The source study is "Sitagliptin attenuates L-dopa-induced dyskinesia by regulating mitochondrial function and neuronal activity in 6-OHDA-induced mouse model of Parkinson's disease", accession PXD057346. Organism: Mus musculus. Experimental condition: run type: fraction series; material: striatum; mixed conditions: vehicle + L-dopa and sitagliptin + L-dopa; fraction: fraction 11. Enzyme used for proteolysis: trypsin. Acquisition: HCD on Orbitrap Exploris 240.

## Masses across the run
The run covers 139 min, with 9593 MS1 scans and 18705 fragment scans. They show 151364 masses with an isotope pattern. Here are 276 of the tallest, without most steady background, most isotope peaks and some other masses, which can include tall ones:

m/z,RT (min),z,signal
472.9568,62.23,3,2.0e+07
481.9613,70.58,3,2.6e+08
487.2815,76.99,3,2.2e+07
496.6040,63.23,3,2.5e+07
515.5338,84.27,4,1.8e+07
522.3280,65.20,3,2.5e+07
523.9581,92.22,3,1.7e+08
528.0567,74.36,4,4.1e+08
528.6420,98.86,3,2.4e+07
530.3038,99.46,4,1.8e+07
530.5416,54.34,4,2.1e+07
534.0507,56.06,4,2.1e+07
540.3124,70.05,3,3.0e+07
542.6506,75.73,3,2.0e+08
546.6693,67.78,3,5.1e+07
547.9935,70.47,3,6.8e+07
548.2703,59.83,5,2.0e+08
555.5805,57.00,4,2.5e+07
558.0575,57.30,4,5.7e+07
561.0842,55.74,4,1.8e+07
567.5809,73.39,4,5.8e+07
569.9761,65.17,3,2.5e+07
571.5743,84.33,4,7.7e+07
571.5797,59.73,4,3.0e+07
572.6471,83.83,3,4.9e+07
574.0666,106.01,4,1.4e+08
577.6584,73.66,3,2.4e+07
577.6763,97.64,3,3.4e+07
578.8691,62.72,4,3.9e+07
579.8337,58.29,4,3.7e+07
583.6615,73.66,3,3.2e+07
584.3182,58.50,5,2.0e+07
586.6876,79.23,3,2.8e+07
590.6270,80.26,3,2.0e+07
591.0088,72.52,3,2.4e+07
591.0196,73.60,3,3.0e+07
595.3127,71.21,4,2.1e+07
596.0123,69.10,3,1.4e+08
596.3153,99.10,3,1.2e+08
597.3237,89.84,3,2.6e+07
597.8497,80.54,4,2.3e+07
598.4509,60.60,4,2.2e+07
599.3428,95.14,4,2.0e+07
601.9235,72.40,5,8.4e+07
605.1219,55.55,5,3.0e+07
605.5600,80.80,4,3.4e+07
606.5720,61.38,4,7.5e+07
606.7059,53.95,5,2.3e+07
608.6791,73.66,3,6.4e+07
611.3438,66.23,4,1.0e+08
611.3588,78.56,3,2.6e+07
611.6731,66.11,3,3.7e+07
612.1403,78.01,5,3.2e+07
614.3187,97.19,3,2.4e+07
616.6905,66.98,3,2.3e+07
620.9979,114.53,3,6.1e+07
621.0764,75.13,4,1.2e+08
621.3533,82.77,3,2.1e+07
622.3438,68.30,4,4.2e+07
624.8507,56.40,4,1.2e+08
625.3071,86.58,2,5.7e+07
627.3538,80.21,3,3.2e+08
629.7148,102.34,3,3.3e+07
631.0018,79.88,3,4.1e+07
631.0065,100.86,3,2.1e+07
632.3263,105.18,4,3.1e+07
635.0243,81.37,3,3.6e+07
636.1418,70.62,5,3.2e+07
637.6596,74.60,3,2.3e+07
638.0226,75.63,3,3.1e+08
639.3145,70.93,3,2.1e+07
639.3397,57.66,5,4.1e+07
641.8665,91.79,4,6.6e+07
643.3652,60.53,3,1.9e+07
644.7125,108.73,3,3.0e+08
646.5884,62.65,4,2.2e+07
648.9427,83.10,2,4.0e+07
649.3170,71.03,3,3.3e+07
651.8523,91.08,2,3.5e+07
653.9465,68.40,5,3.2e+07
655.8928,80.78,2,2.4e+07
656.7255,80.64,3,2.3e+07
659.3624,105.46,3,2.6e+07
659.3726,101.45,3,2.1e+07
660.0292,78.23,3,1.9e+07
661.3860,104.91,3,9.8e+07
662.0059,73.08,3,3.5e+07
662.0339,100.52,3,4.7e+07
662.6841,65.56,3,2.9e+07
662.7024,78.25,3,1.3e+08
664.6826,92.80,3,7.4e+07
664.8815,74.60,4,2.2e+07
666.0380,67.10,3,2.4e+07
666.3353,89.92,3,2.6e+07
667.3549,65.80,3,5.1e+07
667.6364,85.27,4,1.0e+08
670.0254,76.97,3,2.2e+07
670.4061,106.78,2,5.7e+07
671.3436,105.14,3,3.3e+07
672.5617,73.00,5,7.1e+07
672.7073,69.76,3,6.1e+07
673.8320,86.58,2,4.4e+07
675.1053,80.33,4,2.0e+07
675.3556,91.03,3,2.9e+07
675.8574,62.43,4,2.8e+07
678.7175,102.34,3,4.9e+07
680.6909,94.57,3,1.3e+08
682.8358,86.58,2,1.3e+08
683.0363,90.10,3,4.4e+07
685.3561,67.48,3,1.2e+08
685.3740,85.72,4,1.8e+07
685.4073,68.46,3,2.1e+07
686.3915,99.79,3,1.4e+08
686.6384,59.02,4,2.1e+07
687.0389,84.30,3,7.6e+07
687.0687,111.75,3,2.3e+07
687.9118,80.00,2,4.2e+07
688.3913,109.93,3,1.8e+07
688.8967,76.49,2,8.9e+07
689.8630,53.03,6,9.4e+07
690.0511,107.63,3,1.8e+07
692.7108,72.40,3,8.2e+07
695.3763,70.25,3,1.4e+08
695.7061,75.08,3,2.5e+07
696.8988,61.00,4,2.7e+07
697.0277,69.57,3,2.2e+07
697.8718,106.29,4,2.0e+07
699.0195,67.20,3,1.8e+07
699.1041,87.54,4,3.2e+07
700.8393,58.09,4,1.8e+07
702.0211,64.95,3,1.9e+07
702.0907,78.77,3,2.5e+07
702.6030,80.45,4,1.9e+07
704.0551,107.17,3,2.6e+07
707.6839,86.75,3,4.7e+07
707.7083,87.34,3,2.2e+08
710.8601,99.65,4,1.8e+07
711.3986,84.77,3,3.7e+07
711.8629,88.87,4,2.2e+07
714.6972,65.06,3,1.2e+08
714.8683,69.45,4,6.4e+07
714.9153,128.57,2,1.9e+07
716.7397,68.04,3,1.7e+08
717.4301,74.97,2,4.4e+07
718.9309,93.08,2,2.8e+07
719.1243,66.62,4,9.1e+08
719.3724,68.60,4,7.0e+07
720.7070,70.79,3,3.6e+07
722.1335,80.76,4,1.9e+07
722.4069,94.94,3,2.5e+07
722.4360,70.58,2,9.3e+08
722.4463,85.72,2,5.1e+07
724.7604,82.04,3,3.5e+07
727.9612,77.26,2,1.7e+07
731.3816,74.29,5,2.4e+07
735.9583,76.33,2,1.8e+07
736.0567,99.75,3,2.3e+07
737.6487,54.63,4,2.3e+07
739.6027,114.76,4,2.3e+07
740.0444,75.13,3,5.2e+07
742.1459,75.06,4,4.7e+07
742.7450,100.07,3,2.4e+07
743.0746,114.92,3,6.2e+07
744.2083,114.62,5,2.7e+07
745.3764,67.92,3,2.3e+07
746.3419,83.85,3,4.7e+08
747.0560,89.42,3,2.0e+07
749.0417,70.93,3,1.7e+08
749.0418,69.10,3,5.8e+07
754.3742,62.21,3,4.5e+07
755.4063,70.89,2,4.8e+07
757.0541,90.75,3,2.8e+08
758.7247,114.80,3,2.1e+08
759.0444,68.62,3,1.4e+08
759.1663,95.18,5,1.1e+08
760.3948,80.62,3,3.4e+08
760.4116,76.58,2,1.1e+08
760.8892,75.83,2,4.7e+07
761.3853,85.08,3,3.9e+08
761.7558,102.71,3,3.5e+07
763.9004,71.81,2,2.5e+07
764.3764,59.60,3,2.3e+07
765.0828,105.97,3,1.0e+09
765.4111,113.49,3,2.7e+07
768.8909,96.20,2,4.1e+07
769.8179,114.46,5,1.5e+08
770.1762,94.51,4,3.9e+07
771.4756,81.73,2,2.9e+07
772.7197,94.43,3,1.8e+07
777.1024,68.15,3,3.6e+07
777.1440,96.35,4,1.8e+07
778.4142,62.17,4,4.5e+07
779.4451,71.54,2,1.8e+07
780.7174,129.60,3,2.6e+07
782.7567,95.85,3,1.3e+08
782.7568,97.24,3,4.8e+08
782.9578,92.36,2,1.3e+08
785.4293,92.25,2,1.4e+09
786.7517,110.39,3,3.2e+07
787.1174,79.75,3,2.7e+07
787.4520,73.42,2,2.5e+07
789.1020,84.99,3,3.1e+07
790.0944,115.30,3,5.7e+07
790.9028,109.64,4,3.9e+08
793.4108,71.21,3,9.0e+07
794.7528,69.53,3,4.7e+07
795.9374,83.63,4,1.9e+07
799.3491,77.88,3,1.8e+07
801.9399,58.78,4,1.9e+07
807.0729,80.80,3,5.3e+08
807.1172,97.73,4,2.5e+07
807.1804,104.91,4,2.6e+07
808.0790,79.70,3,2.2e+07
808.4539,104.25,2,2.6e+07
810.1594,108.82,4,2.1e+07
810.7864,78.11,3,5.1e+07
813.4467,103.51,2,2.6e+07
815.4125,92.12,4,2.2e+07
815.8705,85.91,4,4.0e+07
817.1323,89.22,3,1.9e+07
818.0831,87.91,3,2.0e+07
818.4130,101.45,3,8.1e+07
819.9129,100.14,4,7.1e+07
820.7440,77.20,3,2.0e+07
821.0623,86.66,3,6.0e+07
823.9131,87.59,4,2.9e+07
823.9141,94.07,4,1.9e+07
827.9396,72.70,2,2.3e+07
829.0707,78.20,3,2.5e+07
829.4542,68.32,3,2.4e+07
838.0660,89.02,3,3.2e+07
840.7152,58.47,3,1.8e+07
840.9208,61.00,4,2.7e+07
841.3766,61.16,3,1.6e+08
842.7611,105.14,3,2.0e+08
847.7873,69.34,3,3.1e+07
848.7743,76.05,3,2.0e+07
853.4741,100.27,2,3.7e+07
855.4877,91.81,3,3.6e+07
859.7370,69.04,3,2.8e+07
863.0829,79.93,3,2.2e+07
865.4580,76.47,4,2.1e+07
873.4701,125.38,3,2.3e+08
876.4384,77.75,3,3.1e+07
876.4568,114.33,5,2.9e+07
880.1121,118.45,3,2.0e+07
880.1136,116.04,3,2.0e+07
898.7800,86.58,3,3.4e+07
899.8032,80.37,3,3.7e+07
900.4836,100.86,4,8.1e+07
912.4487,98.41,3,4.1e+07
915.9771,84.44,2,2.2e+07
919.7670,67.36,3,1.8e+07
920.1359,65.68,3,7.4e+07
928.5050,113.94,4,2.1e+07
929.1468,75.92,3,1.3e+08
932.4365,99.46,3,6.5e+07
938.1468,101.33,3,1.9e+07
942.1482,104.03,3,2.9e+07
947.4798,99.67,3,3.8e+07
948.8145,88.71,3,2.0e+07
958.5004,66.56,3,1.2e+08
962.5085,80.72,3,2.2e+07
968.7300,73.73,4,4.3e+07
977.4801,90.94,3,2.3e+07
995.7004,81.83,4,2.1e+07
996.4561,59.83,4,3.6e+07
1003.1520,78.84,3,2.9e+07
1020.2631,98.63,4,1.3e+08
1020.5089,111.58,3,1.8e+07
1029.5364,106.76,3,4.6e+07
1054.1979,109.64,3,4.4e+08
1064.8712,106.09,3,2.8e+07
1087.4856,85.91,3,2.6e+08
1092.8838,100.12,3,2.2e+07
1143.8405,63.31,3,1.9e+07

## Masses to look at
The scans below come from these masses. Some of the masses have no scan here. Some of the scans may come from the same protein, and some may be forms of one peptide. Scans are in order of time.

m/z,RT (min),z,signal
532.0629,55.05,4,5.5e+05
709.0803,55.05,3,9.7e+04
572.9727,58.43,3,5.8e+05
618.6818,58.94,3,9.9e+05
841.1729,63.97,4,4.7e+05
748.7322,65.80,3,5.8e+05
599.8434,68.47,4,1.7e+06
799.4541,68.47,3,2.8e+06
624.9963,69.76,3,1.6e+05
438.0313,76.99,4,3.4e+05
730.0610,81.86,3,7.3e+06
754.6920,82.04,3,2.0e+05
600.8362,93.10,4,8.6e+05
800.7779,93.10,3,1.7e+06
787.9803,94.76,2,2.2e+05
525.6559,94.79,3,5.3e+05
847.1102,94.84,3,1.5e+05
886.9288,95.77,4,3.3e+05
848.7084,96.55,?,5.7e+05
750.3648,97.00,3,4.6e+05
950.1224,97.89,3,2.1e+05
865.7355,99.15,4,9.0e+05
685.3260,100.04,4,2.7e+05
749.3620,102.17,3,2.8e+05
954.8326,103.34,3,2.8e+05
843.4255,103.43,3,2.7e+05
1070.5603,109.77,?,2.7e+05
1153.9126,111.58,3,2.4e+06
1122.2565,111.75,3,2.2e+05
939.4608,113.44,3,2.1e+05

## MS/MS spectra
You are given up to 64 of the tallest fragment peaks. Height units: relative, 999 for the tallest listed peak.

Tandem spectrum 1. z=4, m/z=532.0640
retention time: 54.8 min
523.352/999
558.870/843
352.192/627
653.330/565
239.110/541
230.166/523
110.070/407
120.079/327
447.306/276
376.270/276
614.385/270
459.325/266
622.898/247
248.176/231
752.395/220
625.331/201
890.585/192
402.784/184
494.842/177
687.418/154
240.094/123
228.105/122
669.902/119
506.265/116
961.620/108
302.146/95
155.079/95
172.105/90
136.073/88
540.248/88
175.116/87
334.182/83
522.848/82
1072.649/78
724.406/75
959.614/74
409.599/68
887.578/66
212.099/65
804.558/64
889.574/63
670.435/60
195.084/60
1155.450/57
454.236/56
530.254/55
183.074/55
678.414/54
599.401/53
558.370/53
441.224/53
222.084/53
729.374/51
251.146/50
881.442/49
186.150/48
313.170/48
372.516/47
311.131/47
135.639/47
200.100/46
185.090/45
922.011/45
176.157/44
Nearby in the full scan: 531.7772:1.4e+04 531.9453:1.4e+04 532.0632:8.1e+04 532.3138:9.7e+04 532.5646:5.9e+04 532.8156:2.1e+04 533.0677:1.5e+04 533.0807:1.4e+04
Proposed peptide: THLPGFVEQAGALK[+229.1629]AK[+229.1629] 99%
Source protein: Peroxiredoxin-5, mitochondrial (Prdx5, P99029)
What each peak is: imm(H) 110.070; imm(F) 120.079; internal PG 155.079; internal QA-CO 172.105; internal QA 200.100; cleaved tag 230.166; b2 239.110; internal HL 251.146; internal PGF 302.146; b3-H2O 334.182; b3 352.192; y1 376.270; y3²⁺ 402.784; b8²⁺ 441.224; y2 447.306; y4²⁺ 459.325; y5²⁺ 494.842; b5 506.265; y6²⁺ 523.352; internal PGFVE 530.254; y7²⁺ 558.870; internal GALK[+229.1629] 599.401; y8-NH3²⁺ 614.385; y8²⁺ 622.898; a6 625.331; b6 653.330; y9-H2O²⁺ 678.414; y9²⁺ 687.418; a7 724.406; b7 752.395; y3 804.558; b8 881.442

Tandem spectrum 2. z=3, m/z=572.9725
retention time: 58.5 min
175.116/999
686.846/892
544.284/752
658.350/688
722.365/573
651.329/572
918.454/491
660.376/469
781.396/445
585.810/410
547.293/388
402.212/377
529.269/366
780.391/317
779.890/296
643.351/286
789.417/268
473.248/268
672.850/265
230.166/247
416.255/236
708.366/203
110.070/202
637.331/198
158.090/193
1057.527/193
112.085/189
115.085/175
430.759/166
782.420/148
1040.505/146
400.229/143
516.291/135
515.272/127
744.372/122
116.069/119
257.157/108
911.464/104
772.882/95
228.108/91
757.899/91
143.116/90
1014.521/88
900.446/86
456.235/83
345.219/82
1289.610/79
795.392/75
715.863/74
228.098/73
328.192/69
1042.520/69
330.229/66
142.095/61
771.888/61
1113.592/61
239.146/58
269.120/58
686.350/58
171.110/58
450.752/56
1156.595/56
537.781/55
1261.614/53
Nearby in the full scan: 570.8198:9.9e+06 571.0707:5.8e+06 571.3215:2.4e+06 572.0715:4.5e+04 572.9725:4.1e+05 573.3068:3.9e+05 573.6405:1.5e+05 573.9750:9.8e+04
Proposed peptide: [+229.1629]-GDAAVREELMAAVR 99%
Source protein: 26S proteasome non-ATPase regulatory subunit 6 (Psmd6, Q99JI4)
What each peak is: imm(R-NH3) 112.085; internal AV-CO 143.116; y1-NH3 158.090; internal AV 171.110; y1 175.116; cleaved tag 230.166; y2-NH3 257.157; y3-NH3 328.192; y3 345.219; b6²⁺ 400.229; b2 402.212; y4 416.255; b7-NH3²⁺ 456.235; b3 473.248; a4 516.291; b8²⁺ 529.269; y9²⁺ 537.781; b4 544.284; y5 547.293; b9²⁺ 585.810; b5 643.351; b10²⁺ 651.329; y12²⁺ 658.350; y6 660.376; b11²⁺ 686.846; y13²⁺ 715.863; b12²⁺ 722.365; b6-NH3 782.420; y7 789.417; y8-H2O 900.446; b7-NH3 911.464; y8 918.454; b8-NH3 1040.505; b8 1057.527; y10-NH3 1156.595

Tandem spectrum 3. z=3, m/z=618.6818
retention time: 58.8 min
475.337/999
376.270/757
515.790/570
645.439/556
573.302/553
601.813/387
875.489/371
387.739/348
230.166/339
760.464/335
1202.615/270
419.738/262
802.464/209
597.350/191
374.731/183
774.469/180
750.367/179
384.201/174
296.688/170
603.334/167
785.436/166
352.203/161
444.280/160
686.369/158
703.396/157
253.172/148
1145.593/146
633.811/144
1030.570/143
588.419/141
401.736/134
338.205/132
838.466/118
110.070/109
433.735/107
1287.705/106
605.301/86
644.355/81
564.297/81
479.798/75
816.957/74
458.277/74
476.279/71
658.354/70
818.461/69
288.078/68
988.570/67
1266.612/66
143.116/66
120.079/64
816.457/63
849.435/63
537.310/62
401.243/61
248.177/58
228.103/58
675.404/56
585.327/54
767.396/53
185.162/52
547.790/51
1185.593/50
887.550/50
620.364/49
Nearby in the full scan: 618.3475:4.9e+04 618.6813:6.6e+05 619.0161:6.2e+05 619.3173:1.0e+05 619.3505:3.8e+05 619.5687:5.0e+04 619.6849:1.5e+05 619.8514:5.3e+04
Proposed peptide: [+229.1629]-RFSM[+15.9949]VIDN[+0.9840]GIVK[+229.1629] 99%
Source protein: Peroxiredoxin-5, mitochondrial (Prdx5, P99029)
What each peak is: imm(F) 120.079; cleaved tag 230.166; internal DN[+0.9840]G 288.078; y1 376.270; b4²⁺ 384.201; b5²⁺ 433.735; y2 475.337; b7²⁺ 547.790; y3 588.419; parent-CH4SO³⁺ 597.350; b3-NH3 603.334; b8²⁺ 605.301; b3 620.364; b9²⁺ 633.811; y4 645.439; b4-CH4SO 703.396; b4-NH3 750.367; y5 760.464; b4 767.396; b5-CH4SO 802.464; b5-NH3 849.435; y6 875.489; y7 988.570; b7-CH4SO 1030.570; b8-CH4SO 1145.593; b9-CH4SO 1202.615; b9 1266.612

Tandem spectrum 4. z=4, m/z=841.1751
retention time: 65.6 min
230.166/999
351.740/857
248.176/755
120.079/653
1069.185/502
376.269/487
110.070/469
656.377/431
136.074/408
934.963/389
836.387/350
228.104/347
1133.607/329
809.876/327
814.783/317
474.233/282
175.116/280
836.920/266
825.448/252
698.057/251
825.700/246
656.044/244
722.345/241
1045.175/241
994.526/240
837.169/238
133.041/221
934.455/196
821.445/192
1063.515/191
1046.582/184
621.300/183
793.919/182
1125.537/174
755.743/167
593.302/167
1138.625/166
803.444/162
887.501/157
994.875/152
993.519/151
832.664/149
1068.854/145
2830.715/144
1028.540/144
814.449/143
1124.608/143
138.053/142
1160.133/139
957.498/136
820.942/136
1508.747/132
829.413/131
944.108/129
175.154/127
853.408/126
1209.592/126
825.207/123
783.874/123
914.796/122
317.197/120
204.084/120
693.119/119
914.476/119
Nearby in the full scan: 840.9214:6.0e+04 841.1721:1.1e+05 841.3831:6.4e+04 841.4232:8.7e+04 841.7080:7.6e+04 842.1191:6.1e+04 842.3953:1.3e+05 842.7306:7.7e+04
Proposed peptide: [+229.1629]-DEFTNTC[+57.0215]PSDK[+229.1629]EVEIAYSDVAK[+229.1629]R 90%
Source protein: Chloride intracellular channel protein 4 (Clic4, Q9QYB1)
What each peak is: imm(F) 120.079; imm(C(cam)) 133.041; imm(Y) 136.074; y1 175.116; cleaved tag 230.166; a1 317.197; y4²⁺ 351.740; b2 474.233; a3 593.302; b3 621.300; y13³⁺ 656.044; y13³⁺ 13C 656.377; b4 722.345; y16³⁺ 755.743; b5 836.387; parent-NH3⁴⁺ 836.920; parent-NH3⁴⁺ 13C 837.169; y6-NH3 887.501; y16-NH3²⁺ 1124.608; y8 1138.625

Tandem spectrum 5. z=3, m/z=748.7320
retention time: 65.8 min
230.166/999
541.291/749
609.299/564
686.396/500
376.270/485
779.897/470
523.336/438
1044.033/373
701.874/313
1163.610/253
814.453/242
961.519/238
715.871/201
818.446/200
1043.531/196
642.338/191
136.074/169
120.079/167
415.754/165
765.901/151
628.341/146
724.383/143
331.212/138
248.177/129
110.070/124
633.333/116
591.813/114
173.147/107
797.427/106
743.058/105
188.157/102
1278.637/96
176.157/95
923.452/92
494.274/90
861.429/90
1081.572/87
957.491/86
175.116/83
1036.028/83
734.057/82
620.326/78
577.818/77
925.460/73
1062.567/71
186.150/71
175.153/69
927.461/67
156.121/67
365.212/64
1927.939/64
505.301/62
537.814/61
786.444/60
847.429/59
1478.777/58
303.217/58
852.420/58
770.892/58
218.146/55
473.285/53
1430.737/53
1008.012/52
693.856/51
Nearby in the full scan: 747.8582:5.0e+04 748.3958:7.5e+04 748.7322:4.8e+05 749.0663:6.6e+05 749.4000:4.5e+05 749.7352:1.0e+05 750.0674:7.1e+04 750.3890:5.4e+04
Proposed peptide: [+229.1629]-TYDK[+229.1629]DTTFQYFK[+229.1629] 99%
Source protein: Calcipressin-1 (Rcan1, Q9JHG6)
What each peak is: imm(F) 120.079; imm(Y) 136.074; cleaved tag 230.166; a1 303.217; b1 331.212; y1 376.270; internal DK[+229.1629] 473.285; b2 494.274; y2 523.336; b5²⁺ 541.291; b6²⁺ 591.813; b3 609.299; b7-H2O²⁺ 633.333; b7²⁺ 642.338; y3 686.396; b8²⁺ 715.871; parent-NH3³⁺ 743.058; b9-H2O²⁺ 770.892; b9²⁺ 779.897; y4-NH3 797.427; y4 814.453; y9²⁺ 818.446; b10-H2O²⁺ 852.420; b10²⁺ 861.429; y11²⁺ 957.491; y5 961.519; y6 1062.567; b5 1081.572; y7 1163.610; y8 1278.637; b8 1430.737

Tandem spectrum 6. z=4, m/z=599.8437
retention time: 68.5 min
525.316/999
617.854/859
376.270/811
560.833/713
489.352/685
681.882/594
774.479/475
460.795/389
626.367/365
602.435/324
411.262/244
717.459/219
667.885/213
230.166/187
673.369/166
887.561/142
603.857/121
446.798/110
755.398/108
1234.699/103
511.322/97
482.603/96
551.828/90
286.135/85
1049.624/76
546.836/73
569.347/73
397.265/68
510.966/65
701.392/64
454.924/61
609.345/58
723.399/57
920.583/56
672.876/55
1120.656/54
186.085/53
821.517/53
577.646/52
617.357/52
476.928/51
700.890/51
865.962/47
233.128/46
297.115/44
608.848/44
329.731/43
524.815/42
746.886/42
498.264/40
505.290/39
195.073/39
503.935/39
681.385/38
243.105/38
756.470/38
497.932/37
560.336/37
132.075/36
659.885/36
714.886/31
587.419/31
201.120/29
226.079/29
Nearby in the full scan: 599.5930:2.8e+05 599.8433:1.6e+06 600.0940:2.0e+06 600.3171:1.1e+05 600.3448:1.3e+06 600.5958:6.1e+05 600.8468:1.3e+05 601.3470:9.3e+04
Proposed peptide: [+229.1629]-K[+229.1629]AYVEANQM[+15.9949]LGDLIK[+229.1629] 99%
Source protein: Pyruvate carboxylase, mitochondrial (Pc, Q05920)
What each peak is: internal AN 186.085; cleaved tag 230.166; internal NQ 243.105; internal LGD 286.135; b2²⁺ 329.731; y1 376.270; b3²⁺ 411.262; b4²⁺ 460.795; y2 489.352; b5²⁺ 525.316; b6-H2O²⁺ 551.828; b6²⁺ 560.833; b1 587.419; y3 602.435; b7-H2O²⁺ 608.848; b7-NH3²⁺ 609.345; b7²⁺ 617.854; b8-H2O²⁺ 672.876; b8-NH3²⁺ 673.369; b8²⁺ 681.882; y4 717.459; b9-NH3²⁺ 746.886; b9²⁺ 755.398; y5-H2O 756.470; y5 774.479; b3 821.517; y6 887.561; b4 920.583; b5 1049.624; b6 1120.656; b7 1234.699

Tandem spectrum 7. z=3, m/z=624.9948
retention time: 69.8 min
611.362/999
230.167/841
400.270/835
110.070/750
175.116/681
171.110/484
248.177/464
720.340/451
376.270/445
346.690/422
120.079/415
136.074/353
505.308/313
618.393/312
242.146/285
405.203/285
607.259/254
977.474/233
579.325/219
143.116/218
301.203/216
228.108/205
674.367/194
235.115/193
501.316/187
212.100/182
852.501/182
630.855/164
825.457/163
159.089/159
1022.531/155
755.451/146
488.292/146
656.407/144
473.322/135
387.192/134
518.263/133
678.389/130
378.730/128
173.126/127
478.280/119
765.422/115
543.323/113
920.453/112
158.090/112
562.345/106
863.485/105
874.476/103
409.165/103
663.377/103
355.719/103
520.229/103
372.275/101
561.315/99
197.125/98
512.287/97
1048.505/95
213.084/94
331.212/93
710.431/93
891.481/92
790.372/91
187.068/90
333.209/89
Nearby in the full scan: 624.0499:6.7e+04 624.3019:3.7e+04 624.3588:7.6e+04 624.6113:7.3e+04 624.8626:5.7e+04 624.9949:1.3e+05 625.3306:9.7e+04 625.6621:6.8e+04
Proposed peptide: [+229.1629]-AVPNVDAGSIISDTER 99%
Source protein: Neurobeachin (Nbea, Q9EPN1)
What each peak is: y1-NH3 158.090; y1 175.116; cleaved tag 230.167; b1 301.203; a2 372.275; y3-H2O 387.192; b2 400.270; y3 405.203; y4 520.229; y5 607.259; b4 611.362; b5 710.431; y6 720.340; b6 825.457; y8 920.453; y9 977.474; b9-H2O 1022.531; y10 1048.505

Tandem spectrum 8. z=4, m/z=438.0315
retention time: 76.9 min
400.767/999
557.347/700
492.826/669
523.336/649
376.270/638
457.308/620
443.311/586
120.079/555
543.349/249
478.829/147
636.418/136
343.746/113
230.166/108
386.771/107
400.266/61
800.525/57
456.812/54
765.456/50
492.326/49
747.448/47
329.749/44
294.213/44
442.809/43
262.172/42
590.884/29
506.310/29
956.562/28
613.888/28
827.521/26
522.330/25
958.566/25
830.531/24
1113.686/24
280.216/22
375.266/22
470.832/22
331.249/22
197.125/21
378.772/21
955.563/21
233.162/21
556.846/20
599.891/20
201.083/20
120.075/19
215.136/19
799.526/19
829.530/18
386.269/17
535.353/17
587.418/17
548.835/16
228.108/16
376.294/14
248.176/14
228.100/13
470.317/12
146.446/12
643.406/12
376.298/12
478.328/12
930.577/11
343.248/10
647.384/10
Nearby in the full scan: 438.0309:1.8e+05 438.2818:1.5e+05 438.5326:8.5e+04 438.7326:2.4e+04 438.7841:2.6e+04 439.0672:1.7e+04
Proposed peptide: [+229.1629]-K[+229.1629]VNLAELFK[+229.1629] 99%
Source protein: Peroxiredoxin-5, mitochondrial (Prdx5, P99029)
What each peak is: imm(F) 120.079; internal AE 201.083; cleaved tag 230.166; y2²⁺ 262.172; b1²⁺ 294.213; b2²⁺ 343.746; y1 376.270; b3²⁺ 400.767; b4²⁺ 457.308; b5²⁺ 492.826; y2-NH3 506.310; y2 523.336; b6-NH3²⁺ 548.835; b6²⁺ 557.347; b1 587.418; b7²⁺ 613.888; y3 636.418; y4-H2O 747.448; y4 765.456; b3 800.525; b6 1113.686

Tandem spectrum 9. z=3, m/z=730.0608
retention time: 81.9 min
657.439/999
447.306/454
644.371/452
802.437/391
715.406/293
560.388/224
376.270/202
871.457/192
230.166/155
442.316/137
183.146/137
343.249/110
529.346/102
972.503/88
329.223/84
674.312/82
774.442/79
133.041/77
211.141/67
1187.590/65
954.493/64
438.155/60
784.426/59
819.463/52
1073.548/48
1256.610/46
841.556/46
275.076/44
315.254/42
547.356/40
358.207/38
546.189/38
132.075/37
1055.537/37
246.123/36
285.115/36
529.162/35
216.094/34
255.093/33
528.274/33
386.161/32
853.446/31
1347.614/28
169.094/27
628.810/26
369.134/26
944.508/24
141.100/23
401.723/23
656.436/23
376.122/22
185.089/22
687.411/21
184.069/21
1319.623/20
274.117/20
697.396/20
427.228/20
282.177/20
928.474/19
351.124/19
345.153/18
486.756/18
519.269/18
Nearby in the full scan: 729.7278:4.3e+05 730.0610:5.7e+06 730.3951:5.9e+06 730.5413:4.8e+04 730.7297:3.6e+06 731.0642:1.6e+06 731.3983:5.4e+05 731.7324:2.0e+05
Proposed peptide: unassigned

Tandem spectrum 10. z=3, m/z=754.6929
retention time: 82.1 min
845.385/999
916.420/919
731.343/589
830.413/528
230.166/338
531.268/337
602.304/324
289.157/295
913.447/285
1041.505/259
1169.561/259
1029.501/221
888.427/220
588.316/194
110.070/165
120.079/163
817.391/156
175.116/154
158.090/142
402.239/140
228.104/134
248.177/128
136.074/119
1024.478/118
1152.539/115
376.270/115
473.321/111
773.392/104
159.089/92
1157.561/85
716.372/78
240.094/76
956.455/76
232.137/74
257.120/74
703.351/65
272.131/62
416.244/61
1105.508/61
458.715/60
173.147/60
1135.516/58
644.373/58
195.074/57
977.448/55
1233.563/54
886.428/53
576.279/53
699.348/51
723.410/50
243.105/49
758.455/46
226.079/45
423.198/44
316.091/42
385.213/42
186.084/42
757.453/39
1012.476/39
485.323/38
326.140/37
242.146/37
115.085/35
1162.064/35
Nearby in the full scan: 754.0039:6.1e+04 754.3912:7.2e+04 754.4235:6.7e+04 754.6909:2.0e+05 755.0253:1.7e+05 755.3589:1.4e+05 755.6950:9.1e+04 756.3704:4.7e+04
Proposed peptide: [+229.1629]-WDAENAIQQM[+15.9949]GGQWLGGR 99%
Source protein: Cytotoxic granule associated RNA binding protein TIA1 (Tia1, P52912)
What each peak is: y1-NH3 158.090; imm(W) 159.089; y1 175.116; internal NA 186.084; cleaved tag 230.166; y2 232.137; internal IQ 242.146; internal GGQ 243.105; internal QQ 257.120; y3-NH3 272.131; y3 289.157; y4-NH3 385.213; y4 402.239; b1 416.244; b2 531.268; y5 588.316; b3 602.304; y6-NH3 699.348; a4 703.351; y6 716.372; b4 731.343; y7 773.392; a5 817.391; y8 830.413; b5 845.385; a6 888.427; y9-CH4SO 913.447; b6 916.420; y9 977.448; b7-NH3 1012.476; b7 1029.501; y10-CH4SO 1041.505; y10 1105.508; b8 1157.561; y11-CH4SO 1169.561; y11 1233.563

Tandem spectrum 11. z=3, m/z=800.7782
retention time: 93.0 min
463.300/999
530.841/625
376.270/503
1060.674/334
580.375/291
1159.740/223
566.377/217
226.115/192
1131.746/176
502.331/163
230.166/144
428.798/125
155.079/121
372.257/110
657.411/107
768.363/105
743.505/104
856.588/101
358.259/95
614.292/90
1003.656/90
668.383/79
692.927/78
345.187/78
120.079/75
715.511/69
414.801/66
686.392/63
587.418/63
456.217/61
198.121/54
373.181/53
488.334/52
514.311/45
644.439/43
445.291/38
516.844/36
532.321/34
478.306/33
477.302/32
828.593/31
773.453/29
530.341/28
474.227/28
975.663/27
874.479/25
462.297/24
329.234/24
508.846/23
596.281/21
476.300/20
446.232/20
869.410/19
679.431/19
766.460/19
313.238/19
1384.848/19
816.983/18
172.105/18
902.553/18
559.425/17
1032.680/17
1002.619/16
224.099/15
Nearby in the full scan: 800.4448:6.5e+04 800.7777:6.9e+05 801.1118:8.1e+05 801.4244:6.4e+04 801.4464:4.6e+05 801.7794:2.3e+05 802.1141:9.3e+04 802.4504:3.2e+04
Proposed peptide: [+229.1629]-K[+229.1629]GVLFGVPGAFTPGC[+47.9847]SK[+229.1629] 90%
Source protein: Peroxiredoxin-5, mitochondrial (Prdx5, P99029)
What each peak is: imm(F) 120.079; internal PG 155.079; internal PGA 226.115; cleaved tag 230.166; y1-H2O 358.259; b3²⁺ 372.257; internal PGAF 373.181; y1 376.270; b4²⁺ 428.798; y2-H2O 445.291; y2 463.300; internal PGAFT 474.227; b5²⁺ 502.331; b6²⁺ 530.841; a1 559.425; b7²⁺ 580.375; b1 587.418; y3-H2O 596.281; y3 614.292; b2 644.439; b9²⁺ 657.411; b10²⁺ 692.927; a3 715.511; b3 743.505; b11²⁺ 766.460; y5 768.363; b12²⁺ 816.983; a4 828.593; b4 856.588; y6 869.410; a5 975.663; b5 1003.656; a6 1032.680; b6 1060.674; a7 1131.746; b7 1159.740; b10 1384.848

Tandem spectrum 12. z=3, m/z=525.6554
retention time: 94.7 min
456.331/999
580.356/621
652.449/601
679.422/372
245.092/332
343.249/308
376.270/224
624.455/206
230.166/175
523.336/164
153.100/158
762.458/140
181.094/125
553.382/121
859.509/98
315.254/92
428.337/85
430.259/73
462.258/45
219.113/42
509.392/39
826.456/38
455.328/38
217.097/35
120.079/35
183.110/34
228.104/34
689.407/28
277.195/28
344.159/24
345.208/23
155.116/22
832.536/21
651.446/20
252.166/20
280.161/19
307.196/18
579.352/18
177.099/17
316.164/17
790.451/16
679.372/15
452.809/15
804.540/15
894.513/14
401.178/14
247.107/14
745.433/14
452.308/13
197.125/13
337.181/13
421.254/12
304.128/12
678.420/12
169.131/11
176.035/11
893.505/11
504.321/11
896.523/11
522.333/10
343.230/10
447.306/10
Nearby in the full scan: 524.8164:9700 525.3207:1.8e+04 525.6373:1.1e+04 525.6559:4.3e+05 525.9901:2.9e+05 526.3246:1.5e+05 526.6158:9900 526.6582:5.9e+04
Proposed peptide: [+229.1629]-LIPVPM[+15.9949]VGFK[+229.1629] 99%
Source protein: Nuclear pore complex protein Nup54 (Nup54, Q8BTS4)
What each peak is: imm(F) 120.079; internal PV-CO 169.131; internal PV 197.125; internal PM[+15.9949]-CO 217.097; internal M[+15.9949]V-CO 219.113; cleaved tag 230.166; internal PM[+15.9949] 245.092; internal M[+15.9949]V 247.107; internal M[+15.9949]VG 304.128; a1 315.254; b1 343.249; internal VPM[+15.9949] 344.159; y1 376.270; internal PM[+15.9949]VG 401.178; a2 428.337; y6-CH4SO²⁺ 430.259; b2 456.331; y6²⁺ 462.258; parent-CH4SO³⁺ 504.321; y2 523.336; b3 553.382; y3 580.356; a4 624.455; b4 652.449; y4 679.422; y5-CH4SO 762.458; y5 826.456; b6-CH4SO 832.536; y6-CH4SO 859.509

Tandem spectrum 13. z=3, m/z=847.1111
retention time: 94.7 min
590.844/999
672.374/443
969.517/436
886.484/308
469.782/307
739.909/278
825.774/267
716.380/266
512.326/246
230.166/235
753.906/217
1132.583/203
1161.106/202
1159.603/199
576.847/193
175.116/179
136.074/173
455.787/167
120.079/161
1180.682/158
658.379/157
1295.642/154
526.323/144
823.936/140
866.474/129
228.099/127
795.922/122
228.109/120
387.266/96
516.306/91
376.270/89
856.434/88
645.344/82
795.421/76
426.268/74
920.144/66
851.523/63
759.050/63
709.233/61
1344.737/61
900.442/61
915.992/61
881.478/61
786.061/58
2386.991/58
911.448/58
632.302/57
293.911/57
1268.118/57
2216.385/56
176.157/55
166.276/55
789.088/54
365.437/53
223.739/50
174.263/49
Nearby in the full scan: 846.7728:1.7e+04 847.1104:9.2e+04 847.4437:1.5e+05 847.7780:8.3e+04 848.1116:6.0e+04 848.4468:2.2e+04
Proposed peptide: [+229.1629]-TK[+229.1629]YSLEYYM[+15.9949]GLAEELVR 99%
Source protein: Pyruvate carboxylase, mitochondrial (Pc, Q05920)
What each peak is: imm(Y) 136.074; y1 175.116; cleaved tag 230.166; y3 387.266; b3²⁺ 426.268; b4²⁺ 469.782; y4 516.306; b5²⁺ 526.323; b6²⁺ 590.844; y5 645.344; b7²⁺ 672.374; y6 716.380; b8²⁺ 753.906; parent-CH4SO³⁺ 825.774; b3 851.523; y8 886.484; y9-CH4SO 969.517; y10-CH4SO 1132.583; b6 1180.682; y11-CH4SO 1295.642

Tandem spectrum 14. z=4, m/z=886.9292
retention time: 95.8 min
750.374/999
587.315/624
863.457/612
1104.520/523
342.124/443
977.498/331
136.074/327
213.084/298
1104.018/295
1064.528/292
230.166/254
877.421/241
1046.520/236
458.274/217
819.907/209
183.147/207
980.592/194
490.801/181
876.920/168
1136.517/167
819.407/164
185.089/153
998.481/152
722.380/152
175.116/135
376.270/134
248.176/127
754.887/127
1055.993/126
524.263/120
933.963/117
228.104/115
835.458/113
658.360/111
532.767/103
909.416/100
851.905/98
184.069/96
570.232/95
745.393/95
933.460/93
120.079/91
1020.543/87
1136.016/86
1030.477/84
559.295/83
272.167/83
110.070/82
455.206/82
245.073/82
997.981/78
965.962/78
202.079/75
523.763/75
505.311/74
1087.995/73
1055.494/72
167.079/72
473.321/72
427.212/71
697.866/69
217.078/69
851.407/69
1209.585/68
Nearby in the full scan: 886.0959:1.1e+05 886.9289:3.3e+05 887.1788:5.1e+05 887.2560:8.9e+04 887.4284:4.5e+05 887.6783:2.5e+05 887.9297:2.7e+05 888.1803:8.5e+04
Proposed peptide: [+229.1629]-LDEYLNSPLPDEIDENSM[+15.9949]EDIK[+229.1629]FSTR 90%
Source protein: Chloride intracellular channel protein 4 (Clic4, Q9QYB1)
What each peak is: imm(F) 120.079; imm(Y) 136.074; y1 175.116; cleaved tag 230.166; internal PDE 342.124; internal LPDE 455.206; b2 458.274; y6²⁺ 490.801; internal PDEID 570.232; b3 587.315; a4 722.380; b4 750.374; y12-CH4SO²⁺ 819.407; y12-CH4SO²⁺ 13C 819.907; a5 835.458; y12²⁺ 851.407; y12²⁺ 13C 851.905; b5 863.457; b6 977.498; y6 980.592; b7-H2O 1046.520; b7 1064.528; y17-CH4SO²⁺ 1104.018; y17-CH4SO²⁺ 13C 1104.520; y17²⁺ 1136.016; y17²⁺ 13C 1136.517

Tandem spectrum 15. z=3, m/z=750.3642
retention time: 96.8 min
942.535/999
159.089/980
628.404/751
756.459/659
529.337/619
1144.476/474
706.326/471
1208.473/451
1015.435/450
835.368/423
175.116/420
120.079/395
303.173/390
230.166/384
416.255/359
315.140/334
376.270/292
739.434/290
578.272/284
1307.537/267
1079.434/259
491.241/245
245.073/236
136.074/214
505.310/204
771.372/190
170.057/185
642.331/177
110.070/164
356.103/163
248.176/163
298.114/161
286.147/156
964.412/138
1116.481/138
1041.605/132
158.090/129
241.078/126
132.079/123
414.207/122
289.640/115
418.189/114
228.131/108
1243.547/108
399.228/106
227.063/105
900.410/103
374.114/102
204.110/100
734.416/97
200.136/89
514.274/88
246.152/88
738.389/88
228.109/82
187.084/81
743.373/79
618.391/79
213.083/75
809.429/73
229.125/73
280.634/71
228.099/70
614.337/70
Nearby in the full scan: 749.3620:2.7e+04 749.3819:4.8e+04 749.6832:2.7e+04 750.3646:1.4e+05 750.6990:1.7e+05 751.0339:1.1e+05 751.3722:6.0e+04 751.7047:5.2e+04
Proposed peptide: [+229.1629]-M[+15.9949]NSQEEDEVWQVIIGAR 99%
Source protein: Diablo IAP-binding mitochondrial protein (Diablo, Q9JIQ3)
What each peak is: y1-NH3 158.090; imm(W) 159.089; y1 175.116; internal QV-CO 200.136; internal ED-H2O 227.063; internal QV 228.131; y2-NH3 229.125; cleaved tag 230.166; internal ED 245.073; y2 246.152; y3-NH3 286.147; y3 303.173; internal WQ 315.140; internal EED-H2O 356.103; internal EED 374.114; y4-NH3 399.228; internal VWQ 414.207; y4 416.255; b2 491.241; b3-CH4SO 514.274; y5 529.337; b3 578.272; y6 628.404; b4-CH4SO 642.331; b4 706.326; y7-NH3 739.434; y7 756.459; b5-CH4SO 771.372; b5 835.368; b6-CH4SO 900.410; y8 942.535; b6 964.412; b7-CH4SO 1015.435; y9 1041.605; b7 1079.434; b8-CH4SO 1144.476; b8 1208.473; b9-CH4SO 1243.547; b9 1307.537

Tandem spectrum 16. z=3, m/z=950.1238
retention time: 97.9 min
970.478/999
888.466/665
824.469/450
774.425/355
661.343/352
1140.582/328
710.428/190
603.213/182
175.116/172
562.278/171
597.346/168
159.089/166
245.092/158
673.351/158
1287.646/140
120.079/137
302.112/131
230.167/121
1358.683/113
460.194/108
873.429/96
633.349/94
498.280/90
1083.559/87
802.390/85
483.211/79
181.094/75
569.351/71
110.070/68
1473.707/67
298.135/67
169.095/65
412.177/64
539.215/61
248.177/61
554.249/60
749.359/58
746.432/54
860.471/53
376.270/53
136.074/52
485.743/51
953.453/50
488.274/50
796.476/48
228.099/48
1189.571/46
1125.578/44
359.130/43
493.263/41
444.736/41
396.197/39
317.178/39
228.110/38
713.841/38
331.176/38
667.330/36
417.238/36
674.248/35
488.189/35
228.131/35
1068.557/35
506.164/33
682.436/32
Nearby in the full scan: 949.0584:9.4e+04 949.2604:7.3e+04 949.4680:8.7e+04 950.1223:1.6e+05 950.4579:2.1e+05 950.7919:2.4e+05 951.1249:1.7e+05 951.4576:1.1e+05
Proposed peptide: [+229.1629]-GM[+15.9949]QVINPM[+15.9949]GWDAFGLPAENAAIER 99%
Source protein: Probable leucine--tRNA ligase, mitochondrial (Lars2, Q8VDC0)
What each peak is: imm(F) 120.079; imm(W) 159.089; internal PA 169.095; y1 175.116; internal QV 228.131; cleaved tag 230.167; internal PM[+15.9949] 245.092; internal PAE 298.135; internal PM[+15.9949]G 302.112; internal NPM[+15.9949] 359.130; internal PAEN 412.177; y3 417.238; internal PAENA 483.211; y9²⁺ 485.743; internal PM[+15.9949]GW 488.189; y4 488.274; b3-CH4SO 498.280; internal M[+15.9949]GWD 506.164; internal PAENAA 554.249; b3 562.278; b4-CH4SO 597.346; internal PM[+15.9949]GWD 603.213; a4 633.349; b4 661.343; y6 673.351; internal PM[+15.9949]GWDA 674.248; b5-CH4SO 710.428; a5 746.432; b5 774.425; y7 802.390; b6-CH4SO 824.469; a6 860.471; y8 873.429; b6 888.466; y9-NH3 953.453; y9 970.478; b8-CH4SO 1068.557; y10 1083.559; b9-CH4SO 1125.578; y11 1140.582; b9 1189.571; y12 1287.646; y13 1358.683; y14 1473.707

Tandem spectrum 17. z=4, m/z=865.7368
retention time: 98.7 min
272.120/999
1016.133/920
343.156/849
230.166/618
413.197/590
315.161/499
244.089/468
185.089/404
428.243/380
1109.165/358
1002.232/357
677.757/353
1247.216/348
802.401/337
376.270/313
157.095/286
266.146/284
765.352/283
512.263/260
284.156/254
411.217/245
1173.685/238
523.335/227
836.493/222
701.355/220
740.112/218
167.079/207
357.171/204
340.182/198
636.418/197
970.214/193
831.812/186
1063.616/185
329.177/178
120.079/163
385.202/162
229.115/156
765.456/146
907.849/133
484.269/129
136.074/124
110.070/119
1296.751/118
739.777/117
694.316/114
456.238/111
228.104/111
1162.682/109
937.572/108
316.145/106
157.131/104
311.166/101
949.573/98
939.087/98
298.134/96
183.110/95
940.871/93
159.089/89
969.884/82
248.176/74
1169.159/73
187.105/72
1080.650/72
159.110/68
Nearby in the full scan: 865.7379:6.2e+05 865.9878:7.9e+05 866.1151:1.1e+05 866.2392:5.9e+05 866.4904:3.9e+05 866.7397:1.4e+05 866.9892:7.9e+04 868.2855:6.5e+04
Against scan 8, the neutral mass is about 1710.82 Da heavier. Shared peaks include scan 8's y1, y2, y3 and y4.
Proposed peptide: VGDAIPSVEVFEGEPGK[+229.1629]K[+229.1629]VNLAELFK[+229.1629] 99%
Source protein: Peroxiredoxin-5, mitochondrial (Prdx5, P99029)
What each peak is: imm(F) 120.079; b2 157.095; internal SV-CO 159.110; internal PS-H2O 167.079; internal PS 185.089; internal SV 187.105; internal VE 229.115; cleaved tag 230.166; internal GDA 244.089; internal PSV-H2O 266.146; b3 272.120; internal PSV 284.156; internal SVE-H2O 298.134; a4 315.161; internal SVE 316.145; b4 343.156; internal GDAI 357.171; y1 376.270; internal PSVE 413.197; a5 428.243; b5 456.238; internal PSVEV 512.263; y2 523.335; y3 636.418; y12³⁺ 677.757; y14³⁺ 739.777; y14³⁺ 13C 740.112; y4 765.456; y16³⁺ 831.812; y5 836.493; y18³⁺ 907.849; y19³⁺ 940.871; y6 949.573; y20³⁺ 969.884; y20³⁺ 13C 970.214; y21³⁺ 1002.232; y12²⁺ 1016.133; y7 1063.616; y13²⁺ 1080.650; y14²⁺ 1109.165; y8 1162.682; y15²⁺ 1173.685; y16²⁺ 1247.216; y17²⁺ 1296.751

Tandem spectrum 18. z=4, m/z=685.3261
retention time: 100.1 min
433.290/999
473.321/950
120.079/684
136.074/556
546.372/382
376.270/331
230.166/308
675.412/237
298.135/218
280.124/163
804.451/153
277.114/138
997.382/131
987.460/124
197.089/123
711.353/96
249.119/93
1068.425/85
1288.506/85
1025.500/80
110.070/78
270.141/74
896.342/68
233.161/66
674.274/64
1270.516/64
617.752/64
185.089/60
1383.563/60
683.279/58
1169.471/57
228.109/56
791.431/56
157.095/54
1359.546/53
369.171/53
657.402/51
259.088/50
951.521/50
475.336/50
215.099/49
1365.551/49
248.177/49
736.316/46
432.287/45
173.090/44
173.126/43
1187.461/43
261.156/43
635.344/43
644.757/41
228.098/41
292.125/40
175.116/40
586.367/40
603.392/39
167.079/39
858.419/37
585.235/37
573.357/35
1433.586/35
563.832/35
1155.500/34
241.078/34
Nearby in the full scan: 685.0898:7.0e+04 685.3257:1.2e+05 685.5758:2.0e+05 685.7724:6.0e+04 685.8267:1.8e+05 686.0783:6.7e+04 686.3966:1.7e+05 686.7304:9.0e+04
Proposed peptide: [+42.0106]-ATTATC[+57.0215]TRFTDDYQLFEELGK[+229.1629] 90%
Source protein: Calcium/calmodulin-dependent protein kinase type II subunit gamma (Camk2g, Q923T9)
What each peak is: imm(F) 120.079; imm(Y) 136.074; internal TA 173.090; b2-H2O 197.089; b2 215.099; cleaved tag 230.166; internal LF-CO 233.161; internal EE-H2O 241.078; internal FT 249.119; internal EE 259.088; internal LF 261.156; internal FE 277.114; internal YQ 292.125; b3-H2O 298.135; b4-H2O 369.171; y1 376.270; y2 433.290; y3 546.372; y4-H2O 657.402; y4 675.412; b12-H2O²⁺ 683.279; y5 804.451; y6 951.521; b12-H2O 1365.551; b12 1383.563

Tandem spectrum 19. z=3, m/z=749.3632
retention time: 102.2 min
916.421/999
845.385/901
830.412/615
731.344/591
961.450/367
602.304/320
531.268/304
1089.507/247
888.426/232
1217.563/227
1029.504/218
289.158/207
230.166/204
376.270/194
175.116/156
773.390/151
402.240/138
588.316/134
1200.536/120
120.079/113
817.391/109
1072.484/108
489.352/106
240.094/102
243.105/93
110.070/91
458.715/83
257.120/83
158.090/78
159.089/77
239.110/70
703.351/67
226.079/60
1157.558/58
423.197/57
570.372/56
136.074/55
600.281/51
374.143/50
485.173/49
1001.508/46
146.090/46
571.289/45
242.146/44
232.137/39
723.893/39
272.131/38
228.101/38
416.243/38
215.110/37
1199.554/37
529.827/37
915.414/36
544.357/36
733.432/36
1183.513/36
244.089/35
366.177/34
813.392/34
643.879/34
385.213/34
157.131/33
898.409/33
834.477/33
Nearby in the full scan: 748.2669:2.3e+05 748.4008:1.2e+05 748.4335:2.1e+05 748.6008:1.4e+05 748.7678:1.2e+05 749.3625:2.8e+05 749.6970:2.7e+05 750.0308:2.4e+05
Relative to scan 10, this peptide measures about 15.99 Da lighter. Shared peaks include that scan's b8, y1, y2, y3, y4, y5, y7 and y8. Moved by the same mass: that scan's y9 to 961.450, y10 to 1089.507, y11 to 1217.563.
Proposed peptide: [+229.1629]-WDAENAIQQMGGQWLGGR 99%
Source protein: Cytotoxic granule associated RNA binding protein TIA1 (Tia1, P52912)
What each peak is: y1-NH3 158.090; imm(W) 159.089; y1 175.116; y2-NH3 215.110; internal EN-H2O 226.079; cleaved tag 230.166; y2 232.137; internal IQ 242.146; internal GGQ 243.105; internal EN 244.089; internal QQ 257.120; y3-NH3 272.131; y3 289.158; internal QMGG 374.143; y4-NH3 385.213; y4 402.240; b1 416.243; b2 531.268; y5-NH3 571.289; y5 588.316; b3 602.304; a4 703.351; b4 731.344; y7 773.390; y8-NH3 813.392; a5 817.391; y8 830.412; b5 845.385; a6 888.426; b6-H2O 898.409; b6 916.421; y9 961.450; a7 1001.508; b7 1029.504; y10-NH3 1072.484; y10 1089.507; b8 1157.558; y11-NH3 1200.536; y11 1217.563

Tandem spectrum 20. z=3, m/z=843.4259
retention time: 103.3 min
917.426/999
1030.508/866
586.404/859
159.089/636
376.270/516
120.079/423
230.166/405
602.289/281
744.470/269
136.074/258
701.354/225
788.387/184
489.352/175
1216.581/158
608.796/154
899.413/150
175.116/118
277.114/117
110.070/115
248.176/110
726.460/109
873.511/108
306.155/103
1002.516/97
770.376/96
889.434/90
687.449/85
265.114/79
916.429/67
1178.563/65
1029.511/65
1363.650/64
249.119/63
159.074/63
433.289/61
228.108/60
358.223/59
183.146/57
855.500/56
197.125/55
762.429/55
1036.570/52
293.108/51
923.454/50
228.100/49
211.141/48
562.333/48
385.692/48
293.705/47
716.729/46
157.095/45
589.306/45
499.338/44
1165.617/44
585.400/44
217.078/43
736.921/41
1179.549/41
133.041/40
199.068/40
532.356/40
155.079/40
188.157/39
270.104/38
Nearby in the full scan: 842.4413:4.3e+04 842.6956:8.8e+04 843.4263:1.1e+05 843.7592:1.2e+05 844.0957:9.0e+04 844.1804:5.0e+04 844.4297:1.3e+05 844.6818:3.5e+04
Proposed peptide: [+229.1629]-QEDVSEIWFEYEGTPLK[+229.1629] 99%
Source protein: Autophagy protein 5 (Atg5, Q99J83)
What each peak is: imm(F) 120.079; imm(Y) 136.074; internal GT 159.074; imm(W) 159.089; internal PL-CO 183.146; internal SE-H2O 199.068; internal PL 211.141; internal SE 217.078; cleaved tag 230.166; internal FE-CO 249.119; internal EY-CO 265.114; internal FE 277.114; internal EY 293.108; y3²⁺ 293.705; b1 358.223; y1 376.270; y2 489.352; y3 586.404; b3 602.289; y4 687.449; b4 701.354; y5-H2O 726.460; y5 744.470; b5-H2O 770.376; b5 788.387; y6-H2O 855.500; y6 873.511; a6 889.434; b6-H2O 899.413; b6 917.426; a7 1002.516; b7 1030.508; y7 1036.570; y8 1165.617; b8 1216.581; b9 1363.650

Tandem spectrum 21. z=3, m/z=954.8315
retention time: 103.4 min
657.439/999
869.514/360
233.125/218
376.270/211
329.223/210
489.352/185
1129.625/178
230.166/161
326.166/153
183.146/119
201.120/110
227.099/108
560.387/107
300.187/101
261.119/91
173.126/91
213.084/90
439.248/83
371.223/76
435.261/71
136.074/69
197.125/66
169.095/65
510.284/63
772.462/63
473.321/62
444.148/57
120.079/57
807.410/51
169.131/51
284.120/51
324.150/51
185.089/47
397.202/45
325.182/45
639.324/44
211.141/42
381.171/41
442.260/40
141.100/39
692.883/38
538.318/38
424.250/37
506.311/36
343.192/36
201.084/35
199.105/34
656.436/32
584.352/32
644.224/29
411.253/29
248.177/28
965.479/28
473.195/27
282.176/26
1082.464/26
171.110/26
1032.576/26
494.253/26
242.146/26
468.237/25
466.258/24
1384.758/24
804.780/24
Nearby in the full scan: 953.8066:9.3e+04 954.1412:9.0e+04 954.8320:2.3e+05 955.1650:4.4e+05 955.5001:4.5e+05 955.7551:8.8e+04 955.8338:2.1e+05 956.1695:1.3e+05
Proposed peptide: SLVAAPVEIAEC[+57.0215]GPEPIPYPDPALK[+229.1629] 99%
Source protein: Neurobeachin (Nbea, Q9EPN1)
What each peak is: imm(Y) 136.074; internal AP-CO 141.100; internal AP 169.095; internal PV-CO 169.131; internal VA 171.110; a2 173.126; internal PI-CO 183.146; internal PD-CO 185.089; internal PV 197.125; internal PE-CO 199.105; internal AE 201.084; b2 201.120; internal PI 211.141; internal PD 213.084; internal PE 227.099; cleaved tag 230.166; internal PY-CO 233.125; internal VAA 242.146; internal PY 261.119; b3-H2O 282.176; internal GPE 284.120; b3 300.187; internal PEP 324.150; internal PVE 326.166; y4²⁺ 329.223; b4 371.223; y1 376.270; internal GPEP 381.171; internal APVE 397.202; b5-H2O 424.250; y6²⁺ 435.261; internal PVEI 439.248; b5 442.260; internal EC[+57.0215]GP 444.148; internal PYPD 473.195; y2 489.352; internal PDPAL 494.253; internal PVEIA 510.284; y3 560.387; internal PVEIAE 639.324; y4 657.439; y5 772.462; y6 869.514; y7 1032.576; y8 1129.625

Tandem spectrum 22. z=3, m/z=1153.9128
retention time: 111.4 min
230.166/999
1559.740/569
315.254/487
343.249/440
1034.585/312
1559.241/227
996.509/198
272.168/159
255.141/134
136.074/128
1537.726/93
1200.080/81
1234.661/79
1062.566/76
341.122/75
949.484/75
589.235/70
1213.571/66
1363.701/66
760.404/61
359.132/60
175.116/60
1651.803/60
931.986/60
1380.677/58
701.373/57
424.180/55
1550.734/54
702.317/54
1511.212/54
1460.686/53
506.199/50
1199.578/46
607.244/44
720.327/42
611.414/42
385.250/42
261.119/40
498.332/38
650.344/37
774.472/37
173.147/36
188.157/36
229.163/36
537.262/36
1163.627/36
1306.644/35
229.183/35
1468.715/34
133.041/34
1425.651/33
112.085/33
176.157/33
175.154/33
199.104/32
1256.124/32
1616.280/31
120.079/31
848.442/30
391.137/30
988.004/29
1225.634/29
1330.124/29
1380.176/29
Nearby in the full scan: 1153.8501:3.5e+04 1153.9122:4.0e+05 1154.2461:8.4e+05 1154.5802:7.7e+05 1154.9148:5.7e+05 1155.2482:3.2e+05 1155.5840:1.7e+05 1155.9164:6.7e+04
Proposed peptide: [+229.1629]-IPTC[+57.0215]FTLYQDEITEREAEPYYLLLPR 99%
Source protein: Autophagy protein 5 (Atg5, Q99J83)
What each peak is: imm(R-NH3) 112.085; imm(F) 120.079; imm(C(cam)) 133.041; imm(Y) 136.074; y1 175.116; internal PT 199.104; cleaved tag 230.166; y2-NH3 255.141; internal PY 261.119; y2 272.168; a1 315.254; internal PTC[+57.0215]-H2O 341.122; b1 343.249; internal PTC[+57.0215] 359.132; y3 385.250; internal PYY 424.180; y4 498.332; internal PTC[+57.0215]F 506.199; internal PYYL 537.262; internal PTC[+57.0215]FT 607.244; y5 611.414; internal PYYLL 650.344; b4 701.373; internal PTC[+57.0215]FTL 720.327; y12²⁺ 760.404; y6 774.472; b5 848.442; y15²⁺ 931.986; b6 949.484; y16-NH3²⁺ 988.004; y16²⁺ 996.509; y8 1034.585; b7 1062.566; y9 1163.627; y19²⁺ 1199.578; y19²⁺ 13C 1200.080; b18²⁺ 1213.571; b8 1225.634; y10 1234.661; y20²⁺ 1256.124; y21²⁺ 1306.644; y11 1363.701; y22²⁺ 1380.176; y22²⁺ 13C 1380.677; b10 1468.715; y25-NH3²⁺ 1550.734; y25²⁺ 1559.241; y25²⁺ 13C 1559.740

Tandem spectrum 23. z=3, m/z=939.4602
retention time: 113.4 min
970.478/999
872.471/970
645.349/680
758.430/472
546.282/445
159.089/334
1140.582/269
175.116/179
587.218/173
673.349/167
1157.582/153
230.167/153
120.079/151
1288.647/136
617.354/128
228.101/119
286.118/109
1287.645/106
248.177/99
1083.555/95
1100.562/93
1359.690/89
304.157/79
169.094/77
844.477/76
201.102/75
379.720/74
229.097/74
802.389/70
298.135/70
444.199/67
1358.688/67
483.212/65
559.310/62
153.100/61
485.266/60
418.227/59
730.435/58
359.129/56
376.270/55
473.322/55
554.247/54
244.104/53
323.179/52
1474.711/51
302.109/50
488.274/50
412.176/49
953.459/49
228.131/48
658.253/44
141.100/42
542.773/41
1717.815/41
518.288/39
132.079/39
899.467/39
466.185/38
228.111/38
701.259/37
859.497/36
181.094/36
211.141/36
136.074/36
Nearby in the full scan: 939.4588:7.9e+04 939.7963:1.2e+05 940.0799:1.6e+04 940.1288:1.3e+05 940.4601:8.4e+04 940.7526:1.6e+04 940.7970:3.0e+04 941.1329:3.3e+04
Compared with scan 16, this peptide measures about 31.99 Da lighter. Shared peaks include scan 16's y4, y6, y7, y9, y10, y11, y12 and y13. Moved by the same mass: that scan's b9 to 1157.582.
Proposed peptide: [+229.1629]-GMQVINPMGWDAFGLPAENAAIER 99%
Source protein: Probable leucine--tRNA ligase, mitochondrial (Lars2, Q8VDC0)
What each peak is: imm(F) 120.079; internal PA-CO 141.100; imm(W) 159.089; internal PA 169.094; y1 175.116; internal PM-CO 201.102; internal LP 211.141; internal QV 228.131; internal PM 229.097; cleaved tag 230.167; internal GW 244.104; internal PMG 286.118; internal PAE 298.135; internal WD 302.109; y2 304.157; internal GWD 359.129; internal PAEN 412.176; b2 418.227; internal PAENA 483.212; y4 488.274; a3 518.288; b3 546.282; internal PAENAA 554.247; y5 559.310; internal PMGWD 587.218; a4 617.354; b4 645.349; internal PMGWDA 658.253; y6 673.349; a5 730.435; b5 758.430; y7 802.389; a6 844.477; b6 872.471; y9-NH3 953.459; y9 970.478; y10 1083.555; b8 1100.562; y11 1140.582; b9 1157.582; y12 1287.645; y12 13C 1288.647; y13 1358.688; y13 13C 1359.690

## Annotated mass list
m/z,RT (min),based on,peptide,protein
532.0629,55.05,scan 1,THLPGFVEQAGALK[+229.1629]AK[+229.1629],Prdx5
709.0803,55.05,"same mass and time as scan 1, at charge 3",THLPGFVEQAGALK[+229.1629]AK[+229.1629],Prdx5
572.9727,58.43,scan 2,[+229.1629]-GDAAVREELMAAVR,Psmd6
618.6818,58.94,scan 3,[+229.1629]-RFSM[+15.9949]VIDN[+0.9840]GIVK[+229.1629],Prdx5
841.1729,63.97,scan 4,[+229.1629]-DEFTNTC[+57.0215]PSDK[+229.1629]EVEIAYSDVAK[+229.1629]R,Clic4
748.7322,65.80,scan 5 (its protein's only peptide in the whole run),[+229.1629]-TYDK[+229.1629]DTTFQYFK[+229.1629],Rcan1 (rests on one peptide)
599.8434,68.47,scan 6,[+229.1629]-K[+229.1629]AYVEANQM[+15.9949]LGDLIK[+229.1629],Pc
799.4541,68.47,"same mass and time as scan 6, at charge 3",[+229.1629]-K[+229.1629]AYVEANQM[+15.9949]LGDLIK[+229.1629],Pc
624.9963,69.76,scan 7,[+229.1629]-AVPNVDAGSIISDTER,Nbea
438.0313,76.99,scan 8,[+229.1629]-K[+229.1629]VNLAELFK[+229.1629],Prdx5
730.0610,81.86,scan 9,not assigned,-
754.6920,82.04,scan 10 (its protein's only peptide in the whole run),[+229.1629]-WDAENAIQQM[+15.9949]GGQWLGGR,Tia1 (rests on one peptide)
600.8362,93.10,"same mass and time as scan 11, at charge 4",[+229.1629]-K[+229.1629]GVLFGVPGAFTPGC[+47.9847]SK[+229.1629],Prdx5
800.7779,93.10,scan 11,[+229.1629]-K[+229.1629]GVLFGVPGAFTPGC[+47.9847]SK[+229.1629],Prdx5
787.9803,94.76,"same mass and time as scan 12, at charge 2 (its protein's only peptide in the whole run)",[+229.1629]-LIPVPM[+15.9949]VGFK[+229.1629],Nup54 (rests on one peptide)
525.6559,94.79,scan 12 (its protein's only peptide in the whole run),[+229.1629]-LIPVPM[+15.9949]VGFK[+229.1629],Nup54 (rests on one peptide)
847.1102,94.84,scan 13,[+229.1629]-TK[+229.1629]YSLEYYM[+15.9949]GLAEELVR,Pc
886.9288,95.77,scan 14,[+229.1629]-LDEYLNSPLPDEIDENSM[+15.9949]EDIK[+229.1629]FSTR,Clic4
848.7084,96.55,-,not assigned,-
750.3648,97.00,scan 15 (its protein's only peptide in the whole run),[+229.1629]-M[+15.9949]NSQEEDEVWQVIIGAR,Diablo (rests on one peptide)
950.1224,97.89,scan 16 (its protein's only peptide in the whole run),[+229.1629]-GM[+15.9949]QVINPM[+15.9949]GWDAFGLPAENAAIER,Lars2 (rests on one peptide)
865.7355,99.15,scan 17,VGDAIPSVEVFEGEPGK[+229.1629]K[+229.1629]VNLAELFK[+229.1629],Prdx5
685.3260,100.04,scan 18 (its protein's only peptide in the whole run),[+42.0106]-ATTATC[+57.0215]TRFTDDYQLFEELGK[+229.1629],Camk2g (rests on one peptide)
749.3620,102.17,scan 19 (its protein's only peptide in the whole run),[+229.1629]-WDAENAIQQMGGQWLGGR,Tia1 (rests on one peptide)
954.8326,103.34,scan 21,SLVAAPVEIAEC[+57.0215]GPEPIPYPDPALK[+229.1629],Nbea
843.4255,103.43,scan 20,[+229.1629]-QEDVSEIWFEYEGTPLK[+229.1629],Atg5
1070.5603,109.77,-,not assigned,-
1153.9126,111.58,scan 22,[+229.1629]-IPTC[+57.0215]FTLYQDEITEREAEPYYLLLPR,Atg5
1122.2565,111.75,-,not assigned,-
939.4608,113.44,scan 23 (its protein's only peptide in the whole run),[+229.1629]-GMQVINPMGWDAFGLPAENAAIER,Lars2 (rests on one peptide)

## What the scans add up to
- Scans 1, 3, 8, 11 and 17: 5 peptides of Peroxiredoxin-5, mitochondrial (Prdx5, P99029). These scans cover residues 54-79, 82-114 and 176-187 of its 210 residues.
- Scans 4 and 14: 2 peptides of Chloride intracellular channel protein 4 (Clic4, Q9QYB1). These scans cover residues 151-176 and 228-250 of its 253 residues.
- Scans 6 and 13: 2 peptides of Pyruvate carboxylase, mitochondrial (Pc, Q05920). These scans cover residues 716-732 and 892-906 of its 1178 residues.
- Scans 7 and 21: 2 peptides of Neurobeachin (Nbea, Q9EPN1). These scans cover residues 1241-1256 and 1739-1763 of its 2936 residues.
- Scans 20 and 22: 2 peptides of Autophagy protein 5 (Atg5, Q99J83). These scans cover residues 16-41 and 62-78 of its 275 residues.